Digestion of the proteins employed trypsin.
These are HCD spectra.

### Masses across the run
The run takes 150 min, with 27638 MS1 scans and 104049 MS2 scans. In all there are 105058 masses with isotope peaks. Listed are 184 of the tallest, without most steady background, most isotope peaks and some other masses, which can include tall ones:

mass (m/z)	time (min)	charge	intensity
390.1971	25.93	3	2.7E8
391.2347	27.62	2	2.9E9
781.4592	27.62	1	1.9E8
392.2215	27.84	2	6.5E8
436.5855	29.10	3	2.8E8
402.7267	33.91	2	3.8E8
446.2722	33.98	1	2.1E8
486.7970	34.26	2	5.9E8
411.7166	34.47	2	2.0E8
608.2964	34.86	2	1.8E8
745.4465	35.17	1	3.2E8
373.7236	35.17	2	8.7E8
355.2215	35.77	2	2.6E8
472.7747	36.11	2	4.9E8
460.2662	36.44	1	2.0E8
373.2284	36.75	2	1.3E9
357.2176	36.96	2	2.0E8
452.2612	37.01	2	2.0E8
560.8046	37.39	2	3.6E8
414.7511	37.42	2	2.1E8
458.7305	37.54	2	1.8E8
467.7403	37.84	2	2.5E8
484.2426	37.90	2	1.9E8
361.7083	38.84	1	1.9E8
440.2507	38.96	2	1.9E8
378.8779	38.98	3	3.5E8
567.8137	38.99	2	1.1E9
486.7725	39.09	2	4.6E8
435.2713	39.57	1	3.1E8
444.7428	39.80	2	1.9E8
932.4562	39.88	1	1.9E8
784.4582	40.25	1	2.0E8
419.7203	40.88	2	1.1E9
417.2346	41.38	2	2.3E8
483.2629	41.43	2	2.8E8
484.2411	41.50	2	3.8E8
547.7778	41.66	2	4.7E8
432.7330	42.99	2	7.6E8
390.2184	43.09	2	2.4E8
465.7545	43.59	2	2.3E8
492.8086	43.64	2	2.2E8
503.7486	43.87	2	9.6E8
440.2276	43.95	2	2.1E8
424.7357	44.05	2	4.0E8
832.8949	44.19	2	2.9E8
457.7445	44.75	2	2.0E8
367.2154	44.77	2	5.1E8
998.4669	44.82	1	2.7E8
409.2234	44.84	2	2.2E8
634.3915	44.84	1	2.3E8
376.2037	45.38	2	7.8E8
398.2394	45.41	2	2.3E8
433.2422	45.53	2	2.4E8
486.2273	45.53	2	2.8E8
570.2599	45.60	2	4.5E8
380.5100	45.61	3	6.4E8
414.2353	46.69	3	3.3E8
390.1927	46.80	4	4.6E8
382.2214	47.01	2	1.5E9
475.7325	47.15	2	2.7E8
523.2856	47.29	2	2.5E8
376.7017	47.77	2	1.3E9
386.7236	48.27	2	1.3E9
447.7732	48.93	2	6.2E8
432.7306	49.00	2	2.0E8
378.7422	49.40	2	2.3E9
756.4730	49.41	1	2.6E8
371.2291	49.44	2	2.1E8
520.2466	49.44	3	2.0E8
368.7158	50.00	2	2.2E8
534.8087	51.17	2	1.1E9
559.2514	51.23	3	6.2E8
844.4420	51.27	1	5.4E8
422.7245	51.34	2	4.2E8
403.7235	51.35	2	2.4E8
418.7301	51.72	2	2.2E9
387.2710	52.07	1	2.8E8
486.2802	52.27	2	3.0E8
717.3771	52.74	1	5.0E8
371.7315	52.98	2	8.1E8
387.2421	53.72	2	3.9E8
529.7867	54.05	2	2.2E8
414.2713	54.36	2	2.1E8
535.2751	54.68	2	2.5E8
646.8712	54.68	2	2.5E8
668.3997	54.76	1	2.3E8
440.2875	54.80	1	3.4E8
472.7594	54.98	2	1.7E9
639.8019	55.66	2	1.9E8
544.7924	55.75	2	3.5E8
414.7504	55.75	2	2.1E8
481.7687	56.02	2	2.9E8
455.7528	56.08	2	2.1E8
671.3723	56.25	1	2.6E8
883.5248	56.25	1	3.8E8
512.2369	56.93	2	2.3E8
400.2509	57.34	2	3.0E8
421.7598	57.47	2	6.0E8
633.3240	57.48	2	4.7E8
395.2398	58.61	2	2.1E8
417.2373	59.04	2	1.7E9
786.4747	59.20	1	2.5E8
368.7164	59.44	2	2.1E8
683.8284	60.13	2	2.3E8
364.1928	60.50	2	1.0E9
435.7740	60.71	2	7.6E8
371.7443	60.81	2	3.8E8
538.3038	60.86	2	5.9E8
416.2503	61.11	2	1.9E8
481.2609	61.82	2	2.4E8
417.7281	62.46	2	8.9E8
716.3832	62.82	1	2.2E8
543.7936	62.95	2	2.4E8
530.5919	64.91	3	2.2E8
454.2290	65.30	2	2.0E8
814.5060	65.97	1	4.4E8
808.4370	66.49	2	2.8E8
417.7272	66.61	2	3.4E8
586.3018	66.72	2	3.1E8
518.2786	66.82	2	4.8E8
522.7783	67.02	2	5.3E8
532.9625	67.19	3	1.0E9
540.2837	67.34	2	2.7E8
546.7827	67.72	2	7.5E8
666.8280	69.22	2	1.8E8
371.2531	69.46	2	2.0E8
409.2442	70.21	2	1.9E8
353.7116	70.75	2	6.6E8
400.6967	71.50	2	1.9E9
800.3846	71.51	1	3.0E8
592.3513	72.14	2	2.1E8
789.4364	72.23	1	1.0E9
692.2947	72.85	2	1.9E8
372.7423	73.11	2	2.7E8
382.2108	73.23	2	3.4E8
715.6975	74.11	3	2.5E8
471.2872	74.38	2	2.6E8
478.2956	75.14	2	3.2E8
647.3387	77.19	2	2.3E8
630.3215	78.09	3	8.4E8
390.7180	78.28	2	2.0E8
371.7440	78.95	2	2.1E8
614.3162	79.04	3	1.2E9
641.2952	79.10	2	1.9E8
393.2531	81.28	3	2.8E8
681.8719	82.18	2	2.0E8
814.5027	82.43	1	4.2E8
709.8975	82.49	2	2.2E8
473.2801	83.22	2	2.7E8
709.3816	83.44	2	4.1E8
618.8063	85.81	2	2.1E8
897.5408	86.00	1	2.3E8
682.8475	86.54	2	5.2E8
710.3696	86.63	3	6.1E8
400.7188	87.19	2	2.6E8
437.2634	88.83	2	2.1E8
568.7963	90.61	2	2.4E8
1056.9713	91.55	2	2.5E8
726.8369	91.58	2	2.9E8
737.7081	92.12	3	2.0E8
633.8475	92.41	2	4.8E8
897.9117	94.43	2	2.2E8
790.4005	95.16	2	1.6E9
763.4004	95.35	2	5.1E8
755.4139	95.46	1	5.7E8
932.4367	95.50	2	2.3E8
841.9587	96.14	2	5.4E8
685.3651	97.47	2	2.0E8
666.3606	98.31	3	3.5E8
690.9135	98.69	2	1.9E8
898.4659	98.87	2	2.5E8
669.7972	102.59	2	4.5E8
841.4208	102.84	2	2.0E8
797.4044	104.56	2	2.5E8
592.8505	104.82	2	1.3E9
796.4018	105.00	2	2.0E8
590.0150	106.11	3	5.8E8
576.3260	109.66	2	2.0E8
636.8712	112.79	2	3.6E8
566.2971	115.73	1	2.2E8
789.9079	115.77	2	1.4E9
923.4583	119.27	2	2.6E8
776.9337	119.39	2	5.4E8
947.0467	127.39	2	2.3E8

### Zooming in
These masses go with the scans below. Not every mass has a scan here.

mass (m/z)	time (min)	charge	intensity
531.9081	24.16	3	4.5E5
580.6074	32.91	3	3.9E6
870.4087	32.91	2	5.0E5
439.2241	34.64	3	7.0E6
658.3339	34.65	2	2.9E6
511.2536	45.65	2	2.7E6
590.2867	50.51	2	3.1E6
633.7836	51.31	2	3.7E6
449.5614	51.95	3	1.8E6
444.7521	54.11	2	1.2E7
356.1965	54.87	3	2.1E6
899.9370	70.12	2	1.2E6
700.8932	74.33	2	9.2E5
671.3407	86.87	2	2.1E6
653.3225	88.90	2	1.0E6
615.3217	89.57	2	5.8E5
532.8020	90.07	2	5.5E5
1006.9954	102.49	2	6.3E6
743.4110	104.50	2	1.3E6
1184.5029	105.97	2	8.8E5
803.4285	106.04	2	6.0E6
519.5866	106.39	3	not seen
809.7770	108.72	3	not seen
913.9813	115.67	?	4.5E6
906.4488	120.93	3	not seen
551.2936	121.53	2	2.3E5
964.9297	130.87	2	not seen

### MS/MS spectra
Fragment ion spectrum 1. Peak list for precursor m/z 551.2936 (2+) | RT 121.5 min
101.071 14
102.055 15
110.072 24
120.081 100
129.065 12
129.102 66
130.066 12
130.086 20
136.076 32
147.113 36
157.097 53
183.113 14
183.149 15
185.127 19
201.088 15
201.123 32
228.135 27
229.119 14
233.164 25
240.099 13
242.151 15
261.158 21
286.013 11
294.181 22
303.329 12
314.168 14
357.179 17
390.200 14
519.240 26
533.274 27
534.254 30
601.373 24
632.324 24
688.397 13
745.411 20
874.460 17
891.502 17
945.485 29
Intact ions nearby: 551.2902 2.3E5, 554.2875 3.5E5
What each peak is: 147.113 y(1), 390.200 y(3), 519.240 y(4), 632.324 y(5), 745.411 y(6), 874.460 y(7), 945.485 y(8), 157.097 b(1), 228.135 b(2), 357.179 b(3), 130.086 y(1)-17, 129.102 a(1), 101.071 immonium Q, 102.055 immonium E
Best candidate: (carb)-LAELIEQDK (prob. 0.90)

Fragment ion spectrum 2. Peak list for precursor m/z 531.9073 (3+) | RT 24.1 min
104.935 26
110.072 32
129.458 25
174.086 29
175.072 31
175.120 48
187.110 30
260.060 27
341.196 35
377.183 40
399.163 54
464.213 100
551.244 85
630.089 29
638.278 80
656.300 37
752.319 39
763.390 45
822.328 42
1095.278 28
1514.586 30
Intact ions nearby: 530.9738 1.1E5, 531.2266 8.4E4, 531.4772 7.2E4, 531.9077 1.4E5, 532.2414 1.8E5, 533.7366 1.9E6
What each peak is: 175.120 y(1), 377.183 y(3), 464.213 y(4), 551.244 y(5), 638.278 y(6), 752.319 y(7), 175.072 b(2), 399.163 b(4), 656.300 b(7), 822.328 y(8)-17, 187.110 internal-SV, 110.072 immonium H
Best candidate: SSSHIGSVSNSSSSDR (prob. 0.99)

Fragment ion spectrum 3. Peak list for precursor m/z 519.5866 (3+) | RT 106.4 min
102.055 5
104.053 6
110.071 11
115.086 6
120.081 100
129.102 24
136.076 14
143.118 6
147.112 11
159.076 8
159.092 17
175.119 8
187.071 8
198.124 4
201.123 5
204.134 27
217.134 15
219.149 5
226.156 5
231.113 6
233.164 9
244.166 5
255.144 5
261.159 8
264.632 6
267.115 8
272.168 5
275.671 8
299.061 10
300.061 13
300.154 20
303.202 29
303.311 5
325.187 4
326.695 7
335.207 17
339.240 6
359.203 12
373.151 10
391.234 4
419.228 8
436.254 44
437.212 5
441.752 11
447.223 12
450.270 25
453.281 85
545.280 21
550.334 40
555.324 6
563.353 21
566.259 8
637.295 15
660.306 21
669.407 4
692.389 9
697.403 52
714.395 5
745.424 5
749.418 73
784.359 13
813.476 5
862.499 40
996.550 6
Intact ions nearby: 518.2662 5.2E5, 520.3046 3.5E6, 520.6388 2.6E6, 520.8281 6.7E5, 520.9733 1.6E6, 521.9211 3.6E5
What each peak is: 175.119 y(1), 272.168 y(2), 359.203 y(3), 545.280 y(4), 660.306 y(5), 187.071 b(2), 300.154 b(3), 437.212 b(4), 566.259 b(5), 637.295 b(6), 784.359 b(7), 255.144 y(2)-17, 264.632 y(4)-17^2, 159.076 a(2), 447.223 internal-AFLD, 102.055 immonium E, 110.071 immonium H, 120.081 immonium F, 159.092 immonium W
Best candidate: DAIHEAFLDWSPR (prob. 0.99)
Apparently also in the isolation window: KPLNPFLGELFVGK (3+, m/z 520.30): 147.112 y(1), 204.134 y(2), 226.156 b(2), 303.202 y(3), 339.240 b(3), 450.270 y(4), 453.281 b(4), 550.334 b(5), 563.353 y(5), 697.403 b(6), 749.418 y(7), 862.499 y(8), 996.550 b(9)

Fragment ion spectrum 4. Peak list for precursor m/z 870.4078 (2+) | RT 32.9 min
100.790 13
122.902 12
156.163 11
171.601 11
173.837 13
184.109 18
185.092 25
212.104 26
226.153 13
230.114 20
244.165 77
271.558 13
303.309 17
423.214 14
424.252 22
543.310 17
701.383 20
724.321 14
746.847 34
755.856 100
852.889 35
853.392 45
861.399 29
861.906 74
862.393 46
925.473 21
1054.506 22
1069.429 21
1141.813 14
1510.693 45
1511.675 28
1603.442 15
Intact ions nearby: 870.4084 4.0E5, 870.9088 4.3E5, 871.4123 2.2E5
What each peak is: 244.165 y(2), 543.310 y(5), 701.383 y(7), 925.473 y(9), 1054.506 y(10), 1510.693 y(14), 755.856 y(14)^2, 230.114 b(2), 226.153 y(2)-18, 424.252 y(4)-18, 746.847 y(14)-18^2, 212.104 b(2)-18, 861.399 p-18^2, 861.906 p-17^2
Best candidate: QTPTEEESHSATPTPK (prob. 0.90)

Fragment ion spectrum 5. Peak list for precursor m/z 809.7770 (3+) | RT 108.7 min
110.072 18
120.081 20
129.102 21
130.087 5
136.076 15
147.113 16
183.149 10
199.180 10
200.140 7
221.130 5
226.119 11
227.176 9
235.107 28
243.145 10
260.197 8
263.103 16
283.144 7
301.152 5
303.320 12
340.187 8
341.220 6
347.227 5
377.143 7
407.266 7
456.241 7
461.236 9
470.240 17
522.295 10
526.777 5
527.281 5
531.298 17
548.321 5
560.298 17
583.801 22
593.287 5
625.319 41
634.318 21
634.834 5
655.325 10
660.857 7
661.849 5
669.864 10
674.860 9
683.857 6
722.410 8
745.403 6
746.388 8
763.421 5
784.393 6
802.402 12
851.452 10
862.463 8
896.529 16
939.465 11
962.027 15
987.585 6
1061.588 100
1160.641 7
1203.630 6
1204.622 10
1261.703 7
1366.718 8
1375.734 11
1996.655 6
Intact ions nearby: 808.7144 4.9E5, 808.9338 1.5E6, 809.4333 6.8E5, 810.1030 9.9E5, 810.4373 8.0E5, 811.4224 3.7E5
What each peak is: 147.113 y(1), 260.197 y(2), 407.266 y(3), 522.295 y(4), 722.410 y(6), 851.452 y(7), 1061.588 y(9), 531.298 y(9)^2, 1160.641 y(10), 1261.703 y(11), 1375.734 y(12), 962.027 y(17)^2, 263.103 b(2), 377.143 b(3), 802.402 b(7), 939.465 b(8), 470.240 b(8)^2, 526.777 b(9)^2, 583.801 b(10)^2, 634.318 b(11)^2, 1366.718 b(12), 683.857 b(12)^2, 129.102 y(1)-18, 130.087 y(1)-17, 784.393 b(7)-18, 461.236 b(8)-18^2, 625.319 b(11)-18^2, 674.860 b(12)-18^2, 235.107 a(2), 243.145 internal-NK, 340.187 internal-PIE, 548.321 internal-PVTHI, 655.325 internal-PIESLD, 110.072 immonium H, 120.081 immonium F, 527.281 b(9)^2 M+1
Best candidate: DFNKPVTHINTVPIESLDFLK (prob. 0.90)

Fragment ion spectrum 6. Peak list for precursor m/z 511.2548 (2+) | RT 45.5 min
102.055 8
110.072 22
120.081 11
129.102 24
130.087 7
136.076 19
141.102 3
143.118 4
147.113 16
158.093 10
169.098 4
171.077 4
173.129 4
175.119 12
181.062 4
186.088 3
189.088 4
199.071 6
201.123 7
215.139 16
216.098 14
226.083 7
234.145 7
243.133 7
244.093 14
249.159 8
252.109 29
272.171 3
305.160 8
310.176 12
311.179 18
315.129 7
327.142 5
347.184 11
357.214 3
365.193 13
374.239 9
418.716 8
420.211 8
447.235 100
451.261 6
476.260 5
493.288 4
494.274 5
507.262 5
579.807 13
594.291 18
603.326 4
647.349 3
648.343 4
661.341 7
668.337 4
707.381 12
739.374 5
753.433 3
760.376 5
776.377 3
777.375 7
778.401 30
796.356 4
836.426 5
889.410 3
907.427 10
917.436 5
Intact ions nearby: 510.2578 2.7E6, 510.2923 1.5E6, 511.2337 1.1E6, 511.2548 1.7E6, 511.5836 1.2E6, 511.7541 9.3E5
What each peak is: 147.113 y(1), 234.145 y(2), 507.262 y(4), 594.291 y(5), 707.381 y(6), 244.093 b(2), 315.129 b(3), 129.102 y(1)-18, 130.087 y(1)-17, 226.083 b(2)-18, 216.098 a(2), 102.055 immonium E
Best candidate: NEAISC(cam)LSK (prob. 0.99)

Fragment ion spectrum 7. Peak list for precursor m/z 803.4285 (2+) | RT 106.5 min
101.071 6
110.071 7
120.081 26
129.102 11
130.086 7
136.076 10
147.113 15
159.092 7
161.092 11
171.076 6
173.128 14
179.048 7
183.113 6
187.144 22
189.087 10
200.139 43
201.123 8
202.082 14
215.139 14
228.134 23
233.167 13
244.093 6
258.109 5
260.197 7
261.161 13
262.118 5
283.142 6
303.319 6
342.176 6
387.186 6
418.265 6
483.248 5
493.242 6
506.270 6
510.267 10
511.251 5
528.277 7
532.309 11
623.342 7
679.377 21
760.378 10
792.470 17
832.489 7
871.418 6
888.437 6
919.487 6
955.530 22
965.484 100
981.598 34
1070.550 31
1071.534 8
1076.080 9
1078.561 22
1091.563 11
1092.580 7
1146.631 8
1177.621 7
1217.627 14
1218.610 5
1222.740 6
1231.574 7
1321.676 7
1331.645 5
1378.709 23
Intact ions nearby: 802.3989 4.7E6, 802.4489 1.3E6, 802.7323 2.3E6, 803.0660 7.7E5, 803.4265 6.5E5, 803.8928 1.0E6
What each peak is: 506.270 y(4), 965.484 y(8), 483.248 y(8)^2, 1078.561 y(9), 1177.621 y(10), 1321.676 y(12), 1378.709 y(13), 228.134 b(2), 342.176 b(4), 528.277 b(6), 510.267 b(6)-18, 511.251 b(6)-17, 623.342 b(7)-18, 200.139 a(2), 202.082 internal-GGS, 120.081 immonium F
Best candidate: NIGGSVIPTFNPSFR (prob. 0.99)

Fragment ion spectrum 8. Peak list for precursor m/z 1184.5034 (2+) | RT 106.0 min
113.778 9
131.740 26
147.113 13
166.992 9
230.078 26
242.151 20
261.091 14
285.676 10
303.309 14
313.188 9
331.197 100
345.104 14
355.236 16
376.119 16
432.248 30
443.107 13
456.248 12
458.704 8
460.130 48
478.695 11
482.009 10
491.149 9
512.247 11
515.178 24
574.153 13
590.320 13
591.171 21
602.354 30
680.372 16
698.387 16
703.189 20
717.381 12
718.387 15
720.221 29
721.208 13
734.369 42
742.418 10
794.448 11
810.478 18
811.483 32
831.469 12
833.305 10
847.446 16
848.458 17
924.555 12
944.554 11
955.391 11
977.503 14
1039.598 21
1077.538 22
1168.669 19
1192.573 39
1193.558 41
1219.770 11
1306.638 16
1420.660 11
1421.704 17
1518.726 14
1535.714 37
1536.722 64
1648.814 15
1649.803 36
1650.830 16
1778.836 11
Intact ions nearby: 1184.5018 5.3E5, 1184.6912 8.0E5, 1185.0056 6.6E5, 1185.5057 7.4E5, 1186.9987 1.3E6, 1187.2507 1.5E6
What each peak is: 147.113 y(1), 331.197 y(3), 432.248 y(4), 590.320 y(6), 734.369 y(8), 847.446 y(9), 1077.538 y(11), 1192.573 y(12), 1420.660 y(14), 1535.714 y(15), 1648.814 y(16), 230.078 b(2), 345.104 b(3), 460.130 b(4), 591.171 b(5), 720.221 b(6), 833.305 b(7), 313.188 y(3)-18, 443.107 b(4)-17, 574.153 b(5)-17, 703.189 b(6)-17, 261.091 internal-ME, 376.119 internal-DME, 491.149 internal-DDME, 1536.722 y(15) M+1
Best candidate: DNDDMEIDDLDTELGSSATPSK (prob. 0.99)

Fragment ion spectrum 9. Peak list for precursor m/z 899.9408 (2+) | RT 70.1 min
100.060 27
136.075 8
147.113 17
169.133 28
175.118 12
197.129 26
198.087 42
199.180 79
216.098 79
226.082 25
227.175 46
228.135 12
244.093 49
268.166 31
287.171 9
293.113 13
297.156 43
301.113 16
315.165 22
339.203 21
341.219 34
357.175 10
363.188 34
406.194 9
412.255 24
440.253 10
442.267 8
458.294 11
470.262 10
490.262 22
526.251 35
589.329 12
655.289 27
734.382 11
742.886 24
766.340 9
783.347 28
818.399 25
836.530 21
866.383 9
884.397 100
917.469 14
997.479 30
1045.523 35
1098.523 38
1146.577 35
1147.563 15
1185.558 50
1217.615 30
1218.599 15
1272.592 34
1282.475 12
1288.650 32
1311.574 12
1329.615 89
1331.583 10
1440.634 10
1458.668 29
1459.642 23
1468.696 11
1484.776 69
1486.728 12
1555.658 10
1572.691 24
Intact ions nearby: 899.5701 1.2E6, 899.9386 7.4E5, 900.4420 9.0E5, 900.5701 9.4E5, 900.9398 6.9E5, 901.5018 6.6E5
What each peak is: 147.113 y(1), 363.188 y(3), 526.251 y(4), 655.289 y(5), 783.347 y(6), 884.397 y(7), 997.479 y(8), 1098.523 y(9), 1185.558 y(10), 1272.592 y(11), 1329.615 y(12), 1458.668 y(13), 1572.691 y(14), 227.175 b(2), 341.219 b(3), 470.262 b(4), 866.383 y(7)-18, 1440.634 y(13)-18, 1555.658 y(14)-17, 199.180 a(2), 442.267 a(4), 226.082 internal-NE-18, 228.135 internal-LN, 244.093 internal-NE, 293.113 internal-EY, 301.113 internal-NEG, 357.175 internal-LNE, 136.075 immonium Y
Best candidate: LLNEGSSTITQEYSEK (prob. 0.99)
Apparently also in the isolation window: NTVPVAATGAVNDVTNQK (2+, m/z 899.97): 216.098 b(2), 315.165 b(3), 490.262 y(4), 589.329 y(5), 818.399 y(7), 917.469 y(8), 1045.523 y(10), 1146.577 y(11), 1217.615 y(12), 1288.650 y(13), 1484.776 y(15)

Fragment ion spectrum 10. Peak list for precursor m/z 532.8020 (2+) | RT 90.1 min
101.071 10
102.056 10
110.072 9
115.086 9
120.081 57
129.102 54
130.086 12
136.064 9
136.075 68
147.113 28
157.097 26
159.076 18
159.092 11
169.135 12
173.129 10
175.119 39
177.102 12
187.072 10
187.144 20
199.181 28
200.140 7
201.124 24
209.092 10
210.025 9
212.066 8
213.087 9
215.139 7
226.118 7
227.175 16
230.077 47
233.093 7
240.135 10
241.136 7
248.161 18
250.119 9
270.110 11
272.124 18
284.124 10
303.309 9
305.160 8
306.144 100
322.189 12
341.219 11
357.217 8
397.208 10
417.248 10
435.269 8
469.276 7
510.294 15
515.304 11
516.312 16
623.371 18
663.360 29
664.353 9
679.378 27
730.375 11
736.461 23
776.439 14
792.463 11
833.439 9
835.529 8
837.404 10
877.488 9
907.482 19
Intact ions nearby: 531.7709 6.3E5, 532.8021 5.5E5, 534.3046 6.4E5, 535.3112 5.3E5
What each peak is: 147.113 y(1), 248.161 y(2), 510.294 y(4), 623.371 y(5), 736.461 y(6), 835.529 y(7), 230.077 b(2), 129.102 y(1)-18, 130.086 y(1)-17, 212.066 b(2)-18, 136.075 immonium Y
Best candidate: DNVLLYVTK (prob. 0.99)

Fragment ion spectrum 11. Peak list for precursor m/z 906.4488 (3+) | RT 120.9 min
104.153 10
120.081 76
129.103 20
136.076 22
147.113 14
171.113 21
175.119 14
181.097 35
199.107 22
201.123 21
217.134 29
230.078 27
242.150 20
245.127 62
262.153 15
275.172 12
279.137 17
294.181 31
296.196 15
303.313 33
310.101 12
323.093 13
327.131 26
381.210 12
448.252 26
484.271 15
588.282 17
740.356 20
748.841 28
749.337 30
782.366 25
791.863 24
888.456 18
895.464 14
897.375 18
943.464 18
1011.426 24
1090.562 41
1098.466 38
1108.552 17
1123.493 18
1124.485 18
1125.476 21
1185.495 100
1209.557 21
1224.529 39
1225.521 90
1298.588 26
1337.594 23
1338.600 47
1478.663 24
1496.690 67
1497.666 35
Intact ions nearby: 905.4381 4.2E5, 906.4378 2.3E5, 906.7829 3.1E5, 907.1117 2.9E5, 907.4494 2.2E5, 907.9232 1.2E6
What each peak is: 175.119 y(1), 262.153 y(2), 782.366 y(6), 1011.426 y(8), 1098.466 y(9), 1185.495 y(10), 1298.588 y(11), 1496.690 y(13), 748.841 y(13)^2, 201.123 b(2), 1108.552 b(11), 245.127 y(2)-17, 1478.663 y(13)-18, 296.196 b(3)-18, 484.271 b(5)-18, 943.464 b(10)-18, 171.113 internal-PT-28, 181.097 internal-PT-18, 199.107 internal-PT, 230.078 internal-ND, 120.081 immonium F, 136.076 immonium Y, 749.337 y(13)^2 M+1
Best candidate: ISISTSGESVFLPTISSNDDEYLSR (prob. 0.90)

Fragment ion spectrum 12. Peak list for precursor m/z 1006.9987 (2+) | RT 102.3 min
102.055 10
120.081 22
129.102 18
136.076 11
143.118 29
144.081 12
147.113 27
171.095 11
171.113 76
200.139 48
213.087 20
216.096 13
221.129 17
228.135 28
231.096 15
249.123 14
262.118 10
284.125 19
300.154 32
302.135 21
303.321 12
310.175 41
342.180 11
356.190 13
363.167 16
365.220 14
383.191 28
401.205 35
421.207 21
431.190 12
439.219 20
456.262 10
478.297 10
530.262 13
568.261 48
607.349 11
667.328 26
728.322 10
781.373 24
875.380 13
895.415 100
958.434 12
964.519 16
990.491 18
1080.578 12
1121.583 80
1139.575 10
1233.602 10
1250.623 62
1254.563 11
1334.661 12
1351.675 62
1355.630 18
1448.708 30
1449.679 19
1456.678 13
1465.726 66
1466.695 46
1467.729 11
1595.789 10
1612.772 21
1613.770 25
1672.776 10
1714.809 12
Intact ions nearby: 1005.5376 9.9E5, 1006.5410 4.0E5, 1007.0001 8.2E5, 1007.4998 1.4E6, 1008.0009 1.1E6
What each peak is: 147.113 y(1), 310.175 y(2), 439.219 y(3), 568.261 y(4), 667.328 y(5), 781.373 y(6), 895.415 y(7), 1121.583 y(9), 1250.623 y(10), 1351.675 y(11), 1465.726 y(12), 1612.772 y(13), 171.113 b(2), 300.154 b(3), 401.205 b(4), 129.102 y(1)-18, 421.207 y(3)-18, 990.491 y(8)-18, 1233.602 y(10)-17, 383.191 b(4)-18, 530.262 b(5)-18, 875.380 b(8)-17, 143.118 a(2), 200.139 internal-IN-28, 213.087 internal-ET-18, 216.096 internal-NT, 221.129 internal-TF-28, 228.135 internal-IN, 231.096 internal-ET, 249.123 internal-TF, 262.118 internal-FN, 284.125 internal-AET-18, 302.135 internal-AET, 342.180 internal-INN, 363.167 internal-TFN, 102.055 immonium E, 120.081 immonium F, 136.076 immonium Y, 1613.770 y(13) M+1
Best candidate: VAETFNTEIINNVEEYK (prob. 0.99)

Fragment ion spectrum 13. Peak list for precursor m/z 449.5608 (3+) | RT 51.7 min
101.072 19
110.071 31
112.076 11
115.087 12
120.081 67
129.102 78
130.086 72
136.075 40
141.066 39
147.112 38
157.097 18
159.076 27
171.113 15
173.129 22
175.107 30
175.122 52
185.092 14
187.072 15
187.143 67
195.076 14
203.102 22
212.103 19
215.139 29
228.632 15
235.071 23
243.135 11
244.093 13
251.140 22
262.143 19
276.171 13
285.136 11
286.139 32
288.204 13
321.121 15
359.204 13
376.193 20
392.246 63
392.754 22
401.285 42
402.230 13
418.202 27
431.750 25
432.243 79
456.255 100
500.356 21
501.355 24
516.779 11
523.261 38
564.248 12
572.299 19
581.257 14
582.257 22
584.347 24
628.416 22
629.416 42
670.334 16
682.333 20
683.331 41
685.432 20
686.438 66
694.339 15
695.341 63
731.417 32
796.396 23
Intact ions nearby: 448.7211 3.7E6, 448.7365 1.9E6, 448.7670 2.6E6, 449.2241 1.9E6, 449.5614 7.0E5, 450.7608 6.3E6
What each peak is: 175.122 y(1), 359.204 y(3), 456.255 y(4), 228.632 y(4)^2, 584.347 y(5), 731.417 y(6), 516.779 y(9)^2, 187.072 b(2), 572.299 y(10)-17^2, 159.076 a(2), 101.072 immonium Q, 120.081 immonium F
Best candidate: ADQSDVFKPPSR (prob. 0.99)

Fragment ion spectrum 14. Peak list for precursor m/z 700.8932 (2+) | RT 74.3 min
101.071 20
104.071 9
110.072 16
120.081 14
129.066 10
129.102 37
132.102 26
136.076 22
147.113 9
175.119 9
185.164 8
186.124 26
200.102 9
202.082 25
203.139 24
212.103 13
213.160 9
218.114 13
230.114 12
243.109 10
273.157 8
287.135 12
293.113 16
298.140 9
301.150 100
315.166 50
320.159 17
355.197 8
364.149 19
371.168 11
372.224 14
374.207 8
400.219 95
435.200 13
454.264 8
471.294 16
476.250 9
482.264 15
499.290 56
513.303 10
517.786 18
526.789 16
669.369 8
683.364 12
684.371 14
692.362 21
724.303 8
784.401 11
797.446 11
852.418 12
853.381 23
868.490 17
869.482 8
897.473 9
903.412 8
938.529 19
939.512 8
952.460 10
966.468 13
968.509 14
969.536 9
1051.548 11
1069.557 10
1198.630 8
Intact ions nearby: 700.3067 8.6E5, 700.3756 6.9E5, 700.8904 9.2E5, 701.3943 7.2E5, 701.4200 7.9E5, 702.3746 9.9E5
What each peak is: 132.102 y(1), 203.139 y(2), 186.124 b(2), 684.371 b(7), 797.446 b(8), 868.490 b(9), 969.536 b(10), 526.789 b(11)-18^2
Best candidate: GKPNSTVLATTAGAL (prob. 0.90)

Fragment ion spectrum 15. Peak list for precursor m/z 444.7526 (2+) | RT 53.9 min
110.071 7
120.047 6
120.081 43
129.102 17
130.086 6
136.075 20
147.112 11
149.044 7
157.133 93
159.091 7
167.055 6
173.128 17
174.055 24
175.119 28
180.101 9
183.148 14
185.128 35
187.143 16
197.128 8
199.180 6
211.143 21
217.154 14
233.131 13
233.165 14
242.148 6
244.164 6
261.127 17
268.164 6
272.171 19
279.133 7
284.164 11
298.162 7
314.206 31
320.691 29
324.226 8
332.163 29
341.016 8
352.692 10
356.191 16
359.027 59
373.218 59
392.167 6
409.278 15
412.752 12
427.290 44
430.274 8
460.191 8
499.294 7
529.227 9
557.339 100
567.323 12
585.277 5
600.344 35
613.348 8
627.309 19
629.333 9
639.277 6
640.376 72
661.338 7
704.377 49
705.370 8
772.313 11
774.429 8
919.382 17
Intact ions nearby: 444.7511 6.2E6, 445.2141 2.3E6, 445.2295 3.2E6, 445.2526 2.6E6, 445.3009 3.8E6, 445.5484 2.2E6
What each peak is: 175.119 y(1), 373.218 y(3), 557.339 y(5), 704.377 y(6), 352.692 y(6)^2, 185.128 b(2), 332.163 b(3), 356.191 y(3)-17, 640.376 y(6)-64, 320.691 y(6)-64^2, 268.164 b(3)-64, 157.133 a(2), 412.752 p-64^2
Best candidate: ALM(ox)LAPTR (prob. 0.98)

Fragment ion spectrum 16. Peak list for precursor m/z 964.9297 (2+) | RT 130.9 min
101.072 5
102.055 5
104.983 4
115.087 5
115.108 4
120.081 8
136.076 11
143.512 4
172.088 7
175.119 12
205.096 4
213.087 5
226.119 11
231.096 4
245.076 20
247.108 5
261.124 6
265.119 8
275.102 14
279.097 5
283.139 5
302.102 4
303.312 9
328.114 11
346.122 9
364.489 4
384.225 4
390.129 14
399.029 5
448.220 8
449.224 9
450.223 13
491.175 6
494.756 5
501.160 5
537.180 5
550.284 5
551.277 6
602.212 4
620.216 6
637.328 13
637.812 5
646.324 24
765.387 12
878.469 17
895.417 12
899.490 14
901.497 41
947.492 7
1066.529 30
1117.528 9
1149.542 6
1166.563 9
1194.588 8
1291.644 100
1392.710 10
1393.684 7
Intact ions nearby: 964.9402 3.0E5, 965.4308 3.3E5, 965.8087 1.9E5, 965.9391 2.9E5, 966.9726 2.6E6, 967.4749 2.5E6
What each peak is: 175.119 y(1), 637.328 y(5), 765.387 y(6), 878.469 y(7), 1066.529 y(9), 1194.588 y(10), 1291.644 y(11), 646.324 y(11)^2, 537.180 b(4), 637.812 y(11)-17^2, 275.102 b(2)-18, 390.129 b(3)-18, 620.216 b(5)-18, 102.055 a(1), 265.119 a(2), 213.087 internal-ET-18, 226.119 internal-PQ, 231.096 internal-ET, 245.076 internal-DE, 279.097 internal-YD, 283.139 internal-PQG, 328.114 internal-DET-18, 346.122 internal-DET, 101.072 immonium Q, 120.081 immonium F, 136.076 immonium Y
Best candidate: EYDETPQGMLQSFLDR (prob. 0.90)

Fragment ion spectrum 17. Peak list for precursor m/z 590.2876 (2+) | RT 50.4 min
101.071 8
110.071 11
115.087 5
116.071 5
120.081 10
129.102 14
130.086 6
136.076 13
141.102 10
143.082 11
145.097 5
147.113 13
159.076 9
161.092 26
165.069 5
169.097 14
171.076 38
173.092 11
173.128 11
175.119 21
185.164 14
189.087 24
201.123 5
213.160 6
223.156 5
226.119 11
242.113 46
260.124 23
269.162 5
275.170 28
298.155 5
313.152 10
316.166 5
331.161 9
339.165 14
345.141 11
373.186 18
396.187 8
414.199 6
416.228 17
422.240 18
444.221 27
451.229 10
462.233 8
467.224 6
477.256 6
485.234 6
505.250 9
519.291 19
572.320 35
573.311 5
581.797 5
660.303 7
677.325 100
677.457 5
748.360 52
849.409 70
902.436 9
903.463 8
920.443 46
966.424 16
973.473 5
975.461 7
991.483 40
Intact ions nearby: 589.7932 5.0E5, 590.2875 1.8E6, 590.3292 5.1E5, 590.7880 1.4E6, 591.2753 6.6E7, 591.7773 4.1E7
What each peak is: 175.119 y(1), 451.229 y(3), 677.325 y(5), 339.165 y(5)^2, 748.360 y(6), 849.409 y(7), 920.443 y(8), 991.483 y(9), 189.087 b(2), 260.124 b(3), 331.161 b(4), 660.303 y(5)-17, 902.436 y(8)-18, 973.473 y(9)-18, 171.076 b(2)-18, 242.113 b(3)-18, 313.152 b(4)-18, 414.199 b(5)-18, 485.234 b(6)-18, 161.092 a(2), 115.087 internal-AA-28, 141.102 internal-AP-28, 143.082 internal-AA, 145.097 internal-AT-28, 159.076 internal-SA, 169.097 internal-AP, 173.092 internal-AT, 120.081 immonium F
Best candidate: TSAATAPEFER (prob. 0.99)

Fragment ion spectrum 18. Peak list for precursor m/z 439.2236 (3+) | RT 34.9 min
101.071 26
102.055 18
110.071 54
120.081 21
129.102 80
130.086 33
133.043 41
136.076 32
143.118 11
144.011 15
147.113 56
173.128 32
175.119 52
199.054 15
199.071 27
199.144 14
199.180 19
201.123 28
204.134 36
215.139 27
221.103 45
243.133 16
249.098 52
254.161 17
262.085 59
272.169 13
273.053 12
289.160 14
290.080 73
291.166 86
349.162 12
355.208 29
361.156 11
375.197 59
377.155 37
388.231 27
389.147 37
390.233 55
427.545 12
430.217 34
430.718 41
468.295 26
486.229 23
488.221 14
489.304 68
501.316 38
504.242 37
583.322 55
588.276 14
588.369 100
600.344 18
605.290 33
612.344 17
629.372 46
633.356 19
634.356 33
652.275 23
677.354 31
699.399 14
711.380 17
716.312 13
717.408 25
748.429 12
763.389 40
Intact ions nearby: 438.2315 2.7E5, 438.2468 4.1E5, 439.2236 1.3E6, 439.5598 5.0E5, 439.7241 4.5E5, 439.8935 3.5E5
What each peak is: 175.119 y(1), 375.197 y(3), 504.242 y(4), 605.290 y(5), 254.161 b(2), 355.208 b(3), 468.295 b(4), 583.322 b(5), 711.380 b(6), 486.229 y(4)-18, 101.071 immonium Q, 102.055 immonium E
Best candidate: RPTLDQTEAER (prob. 0.99)

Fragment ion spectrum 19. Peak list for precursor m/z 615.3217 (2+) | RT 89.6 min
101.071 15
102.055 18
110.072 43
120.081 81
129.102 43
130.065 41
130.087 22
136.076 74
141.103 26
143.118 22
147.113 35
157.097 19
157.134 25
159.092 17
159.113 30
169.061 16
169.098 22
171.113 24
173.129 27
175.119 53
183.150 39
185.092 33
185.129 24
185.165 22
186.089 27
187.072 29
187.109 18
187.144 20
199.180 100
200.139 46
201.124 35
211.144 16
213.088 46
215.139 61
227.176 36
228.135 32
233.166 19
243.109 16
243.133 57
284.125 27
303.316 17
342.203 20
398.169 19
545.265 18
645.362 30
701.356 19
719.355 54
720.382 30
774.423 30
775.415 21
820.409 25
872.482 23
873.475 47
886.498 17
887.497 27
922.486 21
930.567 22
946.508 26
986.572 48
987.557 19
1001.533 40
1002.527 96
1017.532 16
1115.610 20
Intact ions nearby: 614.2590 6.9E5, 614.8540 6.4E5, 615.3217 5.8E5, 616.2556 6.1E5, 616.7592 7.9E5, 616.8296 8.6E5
What each peak is: -
Best candidate: no reliable match

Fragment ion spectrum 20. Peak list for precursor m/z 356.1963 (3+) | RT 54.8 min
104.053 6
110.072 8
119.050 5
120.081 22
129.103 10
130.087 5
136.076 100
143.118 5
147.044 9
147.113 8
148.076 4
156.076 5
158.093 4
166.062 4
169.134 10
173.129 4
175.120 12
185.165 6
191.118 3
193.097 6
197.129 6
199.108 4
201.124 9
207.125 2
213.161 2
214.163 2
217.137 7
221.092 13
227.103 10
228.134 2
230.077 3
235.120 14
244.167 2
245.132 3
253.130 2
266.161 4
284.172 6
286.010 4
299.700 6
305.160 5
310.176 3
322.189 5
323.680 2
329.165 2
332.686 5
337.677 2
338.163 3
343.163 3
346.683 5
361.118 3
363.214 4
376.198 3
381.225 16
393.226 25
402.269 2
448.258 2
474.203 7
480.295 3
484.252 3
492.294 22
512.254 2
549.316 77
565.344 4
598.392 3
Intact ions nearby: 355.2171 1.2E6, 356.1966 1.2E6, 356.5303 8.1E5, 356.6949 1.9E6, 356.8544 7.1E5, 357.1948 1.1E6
What each peak is: 147.113 y(1), 284.172 y(2), 381.225 y(3), 191.118 y(3)^2, 480.295 y(4), 245.132 b(2), 474.203 b(4), 129.103 y(1)-18, 130.087 y(1)-17, 266.161 y(2)-18, 363.214 y(3)-18, 217.137 a(2), 104.053 immonium M, 110.072 immonium H
Best candidate: LMNDIVPHK (prob. 0.90)

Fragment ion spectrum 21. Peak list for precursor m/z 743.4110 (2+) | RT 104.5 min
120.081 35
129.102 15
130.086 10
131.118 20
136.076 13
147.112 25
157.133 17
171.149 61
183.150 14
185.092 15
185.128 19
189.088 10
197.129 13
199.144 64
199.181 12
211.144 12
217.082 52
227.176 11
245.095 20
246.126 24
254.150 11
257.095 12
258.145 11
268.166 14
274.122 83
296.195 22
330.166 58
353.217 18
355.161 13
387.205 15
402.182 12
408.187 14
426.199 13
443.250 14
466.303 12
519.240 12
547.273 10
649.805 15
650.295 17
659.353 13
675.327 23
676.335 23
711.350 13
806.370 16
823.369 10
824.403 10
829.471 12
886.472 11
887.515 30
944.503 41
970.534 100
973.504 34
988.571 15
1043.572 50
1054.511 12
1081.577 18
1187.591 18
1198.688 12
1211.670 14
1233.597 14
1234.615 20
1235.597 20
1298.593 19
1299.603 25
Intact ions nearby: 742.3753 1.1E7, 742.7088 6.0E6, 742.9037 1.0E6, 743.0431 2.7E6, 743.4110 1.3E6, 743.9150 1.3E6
What each peak is: -
Best candidate: none found

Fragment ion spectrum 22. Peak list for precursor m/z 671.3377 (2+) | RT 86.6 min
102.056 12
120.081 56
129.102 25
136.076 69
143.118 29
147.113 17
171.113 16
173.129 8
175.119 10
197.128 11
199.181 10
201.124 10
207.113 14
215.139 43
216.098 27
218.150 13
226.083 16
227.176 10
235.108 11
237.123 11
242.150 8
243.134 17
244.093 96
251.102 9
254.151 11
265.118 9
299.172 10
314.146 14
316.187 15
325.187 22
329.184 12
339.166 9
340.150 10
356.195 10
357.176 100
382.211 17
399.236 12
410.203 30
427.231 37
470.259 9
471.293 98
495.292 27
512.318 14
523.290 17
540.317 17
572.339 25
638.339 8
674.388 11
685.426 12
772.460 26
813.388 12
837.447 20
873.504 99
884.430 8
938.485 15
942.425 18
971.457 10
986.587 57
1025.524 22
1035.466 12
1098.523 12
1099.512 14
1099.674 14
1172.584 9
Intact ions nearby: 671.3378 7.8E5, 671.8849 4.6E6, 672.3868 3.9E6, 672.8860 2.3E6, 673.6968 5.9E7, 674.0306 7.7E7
What each peak is: 147.113 y(1), 243.134 b(2), 129.102 y(1)-18, 215.139 a(2), 316.187 a(3), 102.056 immonium E, 136.076 immonium Y
Best candidate: LETDESMLLYK (prob. 0.45)

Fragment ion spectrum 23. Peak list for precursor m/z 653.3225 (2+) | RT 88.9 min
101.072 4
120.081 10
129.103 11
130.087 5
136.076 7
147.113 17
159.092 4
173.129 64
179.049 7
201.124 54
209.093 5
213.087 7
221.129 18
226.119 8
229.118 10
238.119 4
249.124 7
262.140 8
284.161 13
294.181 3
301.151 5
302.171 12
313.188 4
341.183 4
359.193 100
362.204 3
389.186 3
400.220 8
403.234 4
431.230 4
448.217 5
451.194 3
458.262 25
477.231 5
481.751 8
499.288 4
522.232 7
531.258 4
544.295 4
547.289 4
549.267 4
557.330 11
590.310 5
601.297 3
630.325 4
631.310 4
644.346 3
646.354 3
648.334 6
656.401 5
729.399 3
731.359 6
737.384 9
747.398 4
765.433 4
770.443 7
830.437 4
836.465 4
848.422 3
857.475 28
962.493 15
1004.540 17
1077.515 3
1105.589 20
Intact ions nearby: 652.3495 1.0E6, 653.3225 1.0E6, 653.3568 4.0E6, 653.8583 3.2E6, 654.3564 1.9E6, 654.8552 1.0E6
What each peak is: 147.113 y(1), 362.204 y(3), 477.231 y(4), 590.310 y(5), 737.384 y(6), 962.493 y(8), 481.751 y(8)^2, 1077.515 y(9), 229.118 b(2), 129.103 y(1)-18, 130.087 y(1)-17, 848.422 y(7)-17, 201.124 a(2), 601.297 internal-PQFLD, 101.072 immonium Q, 120.081 immonium F
Best candidate: DLDPQFLDTNK (prob. 0.99)
Apparently also in the isolation window: SLTFSNVVVPDK (2+, m/z 653.36): 262.140 y(2), 302.171 b(3), 359.193 y(3), 458.262 y(4), 557.330 y(5), 656.401 y(6), 770.443 y(7), 857.475 y(8), 1004.540 y(9), 1105.589 y(10)

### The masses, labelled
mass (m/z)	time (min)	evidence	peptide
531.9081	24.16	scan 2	SSSHIGSVSNSSSSDR
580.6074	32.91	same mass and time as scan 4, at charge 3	QTPTEEESHSATPTPK
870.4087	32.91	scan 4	QTPTEEESHSATPTPK
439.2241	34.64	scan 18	RPTLDQTEAER
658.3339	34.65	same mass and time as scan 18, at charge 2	RPTLDQTEAER
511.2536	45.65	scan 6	NEAISC(cam)LSK
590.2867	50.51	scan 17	TSAATAPEFER
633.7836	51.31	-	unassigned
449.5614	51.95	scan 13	ADQSDVFKPPSR
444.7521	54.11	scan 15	ALM(ox)LAPTR
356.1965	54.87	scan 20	LMNDIVPHK
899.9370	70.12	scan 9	LLNEGSSTITQEYSEK
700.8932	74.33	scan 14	GKPNSTVLATTAGAL
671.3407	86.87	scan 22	LETDESMLLYK (only a guess)
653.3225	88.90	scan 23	DLDPQFLDTNK
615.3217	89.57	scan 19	unassigned
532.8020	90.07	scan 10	DNVLLYVTK
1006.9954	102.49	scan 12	VAETFNTEIINNVEEYK
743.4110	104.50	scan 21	unassigned
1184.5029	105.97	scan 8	DNDDMEIDDLDTELGSSATPSK
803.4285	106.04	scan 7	NIGGSVIPTFNPSFR
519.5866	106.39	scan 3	DAIHEAFLDWSPR
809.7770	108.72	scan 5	DFNKPVTHINTVPIESLDFLK
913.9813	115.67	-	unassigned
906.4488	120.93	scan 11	ISISTSGESVFLPTISSNDDEYLSR
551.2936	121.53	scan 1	(carb)-LAELIEQDK
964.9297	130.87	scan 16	EYDETPQGMLQSFLDR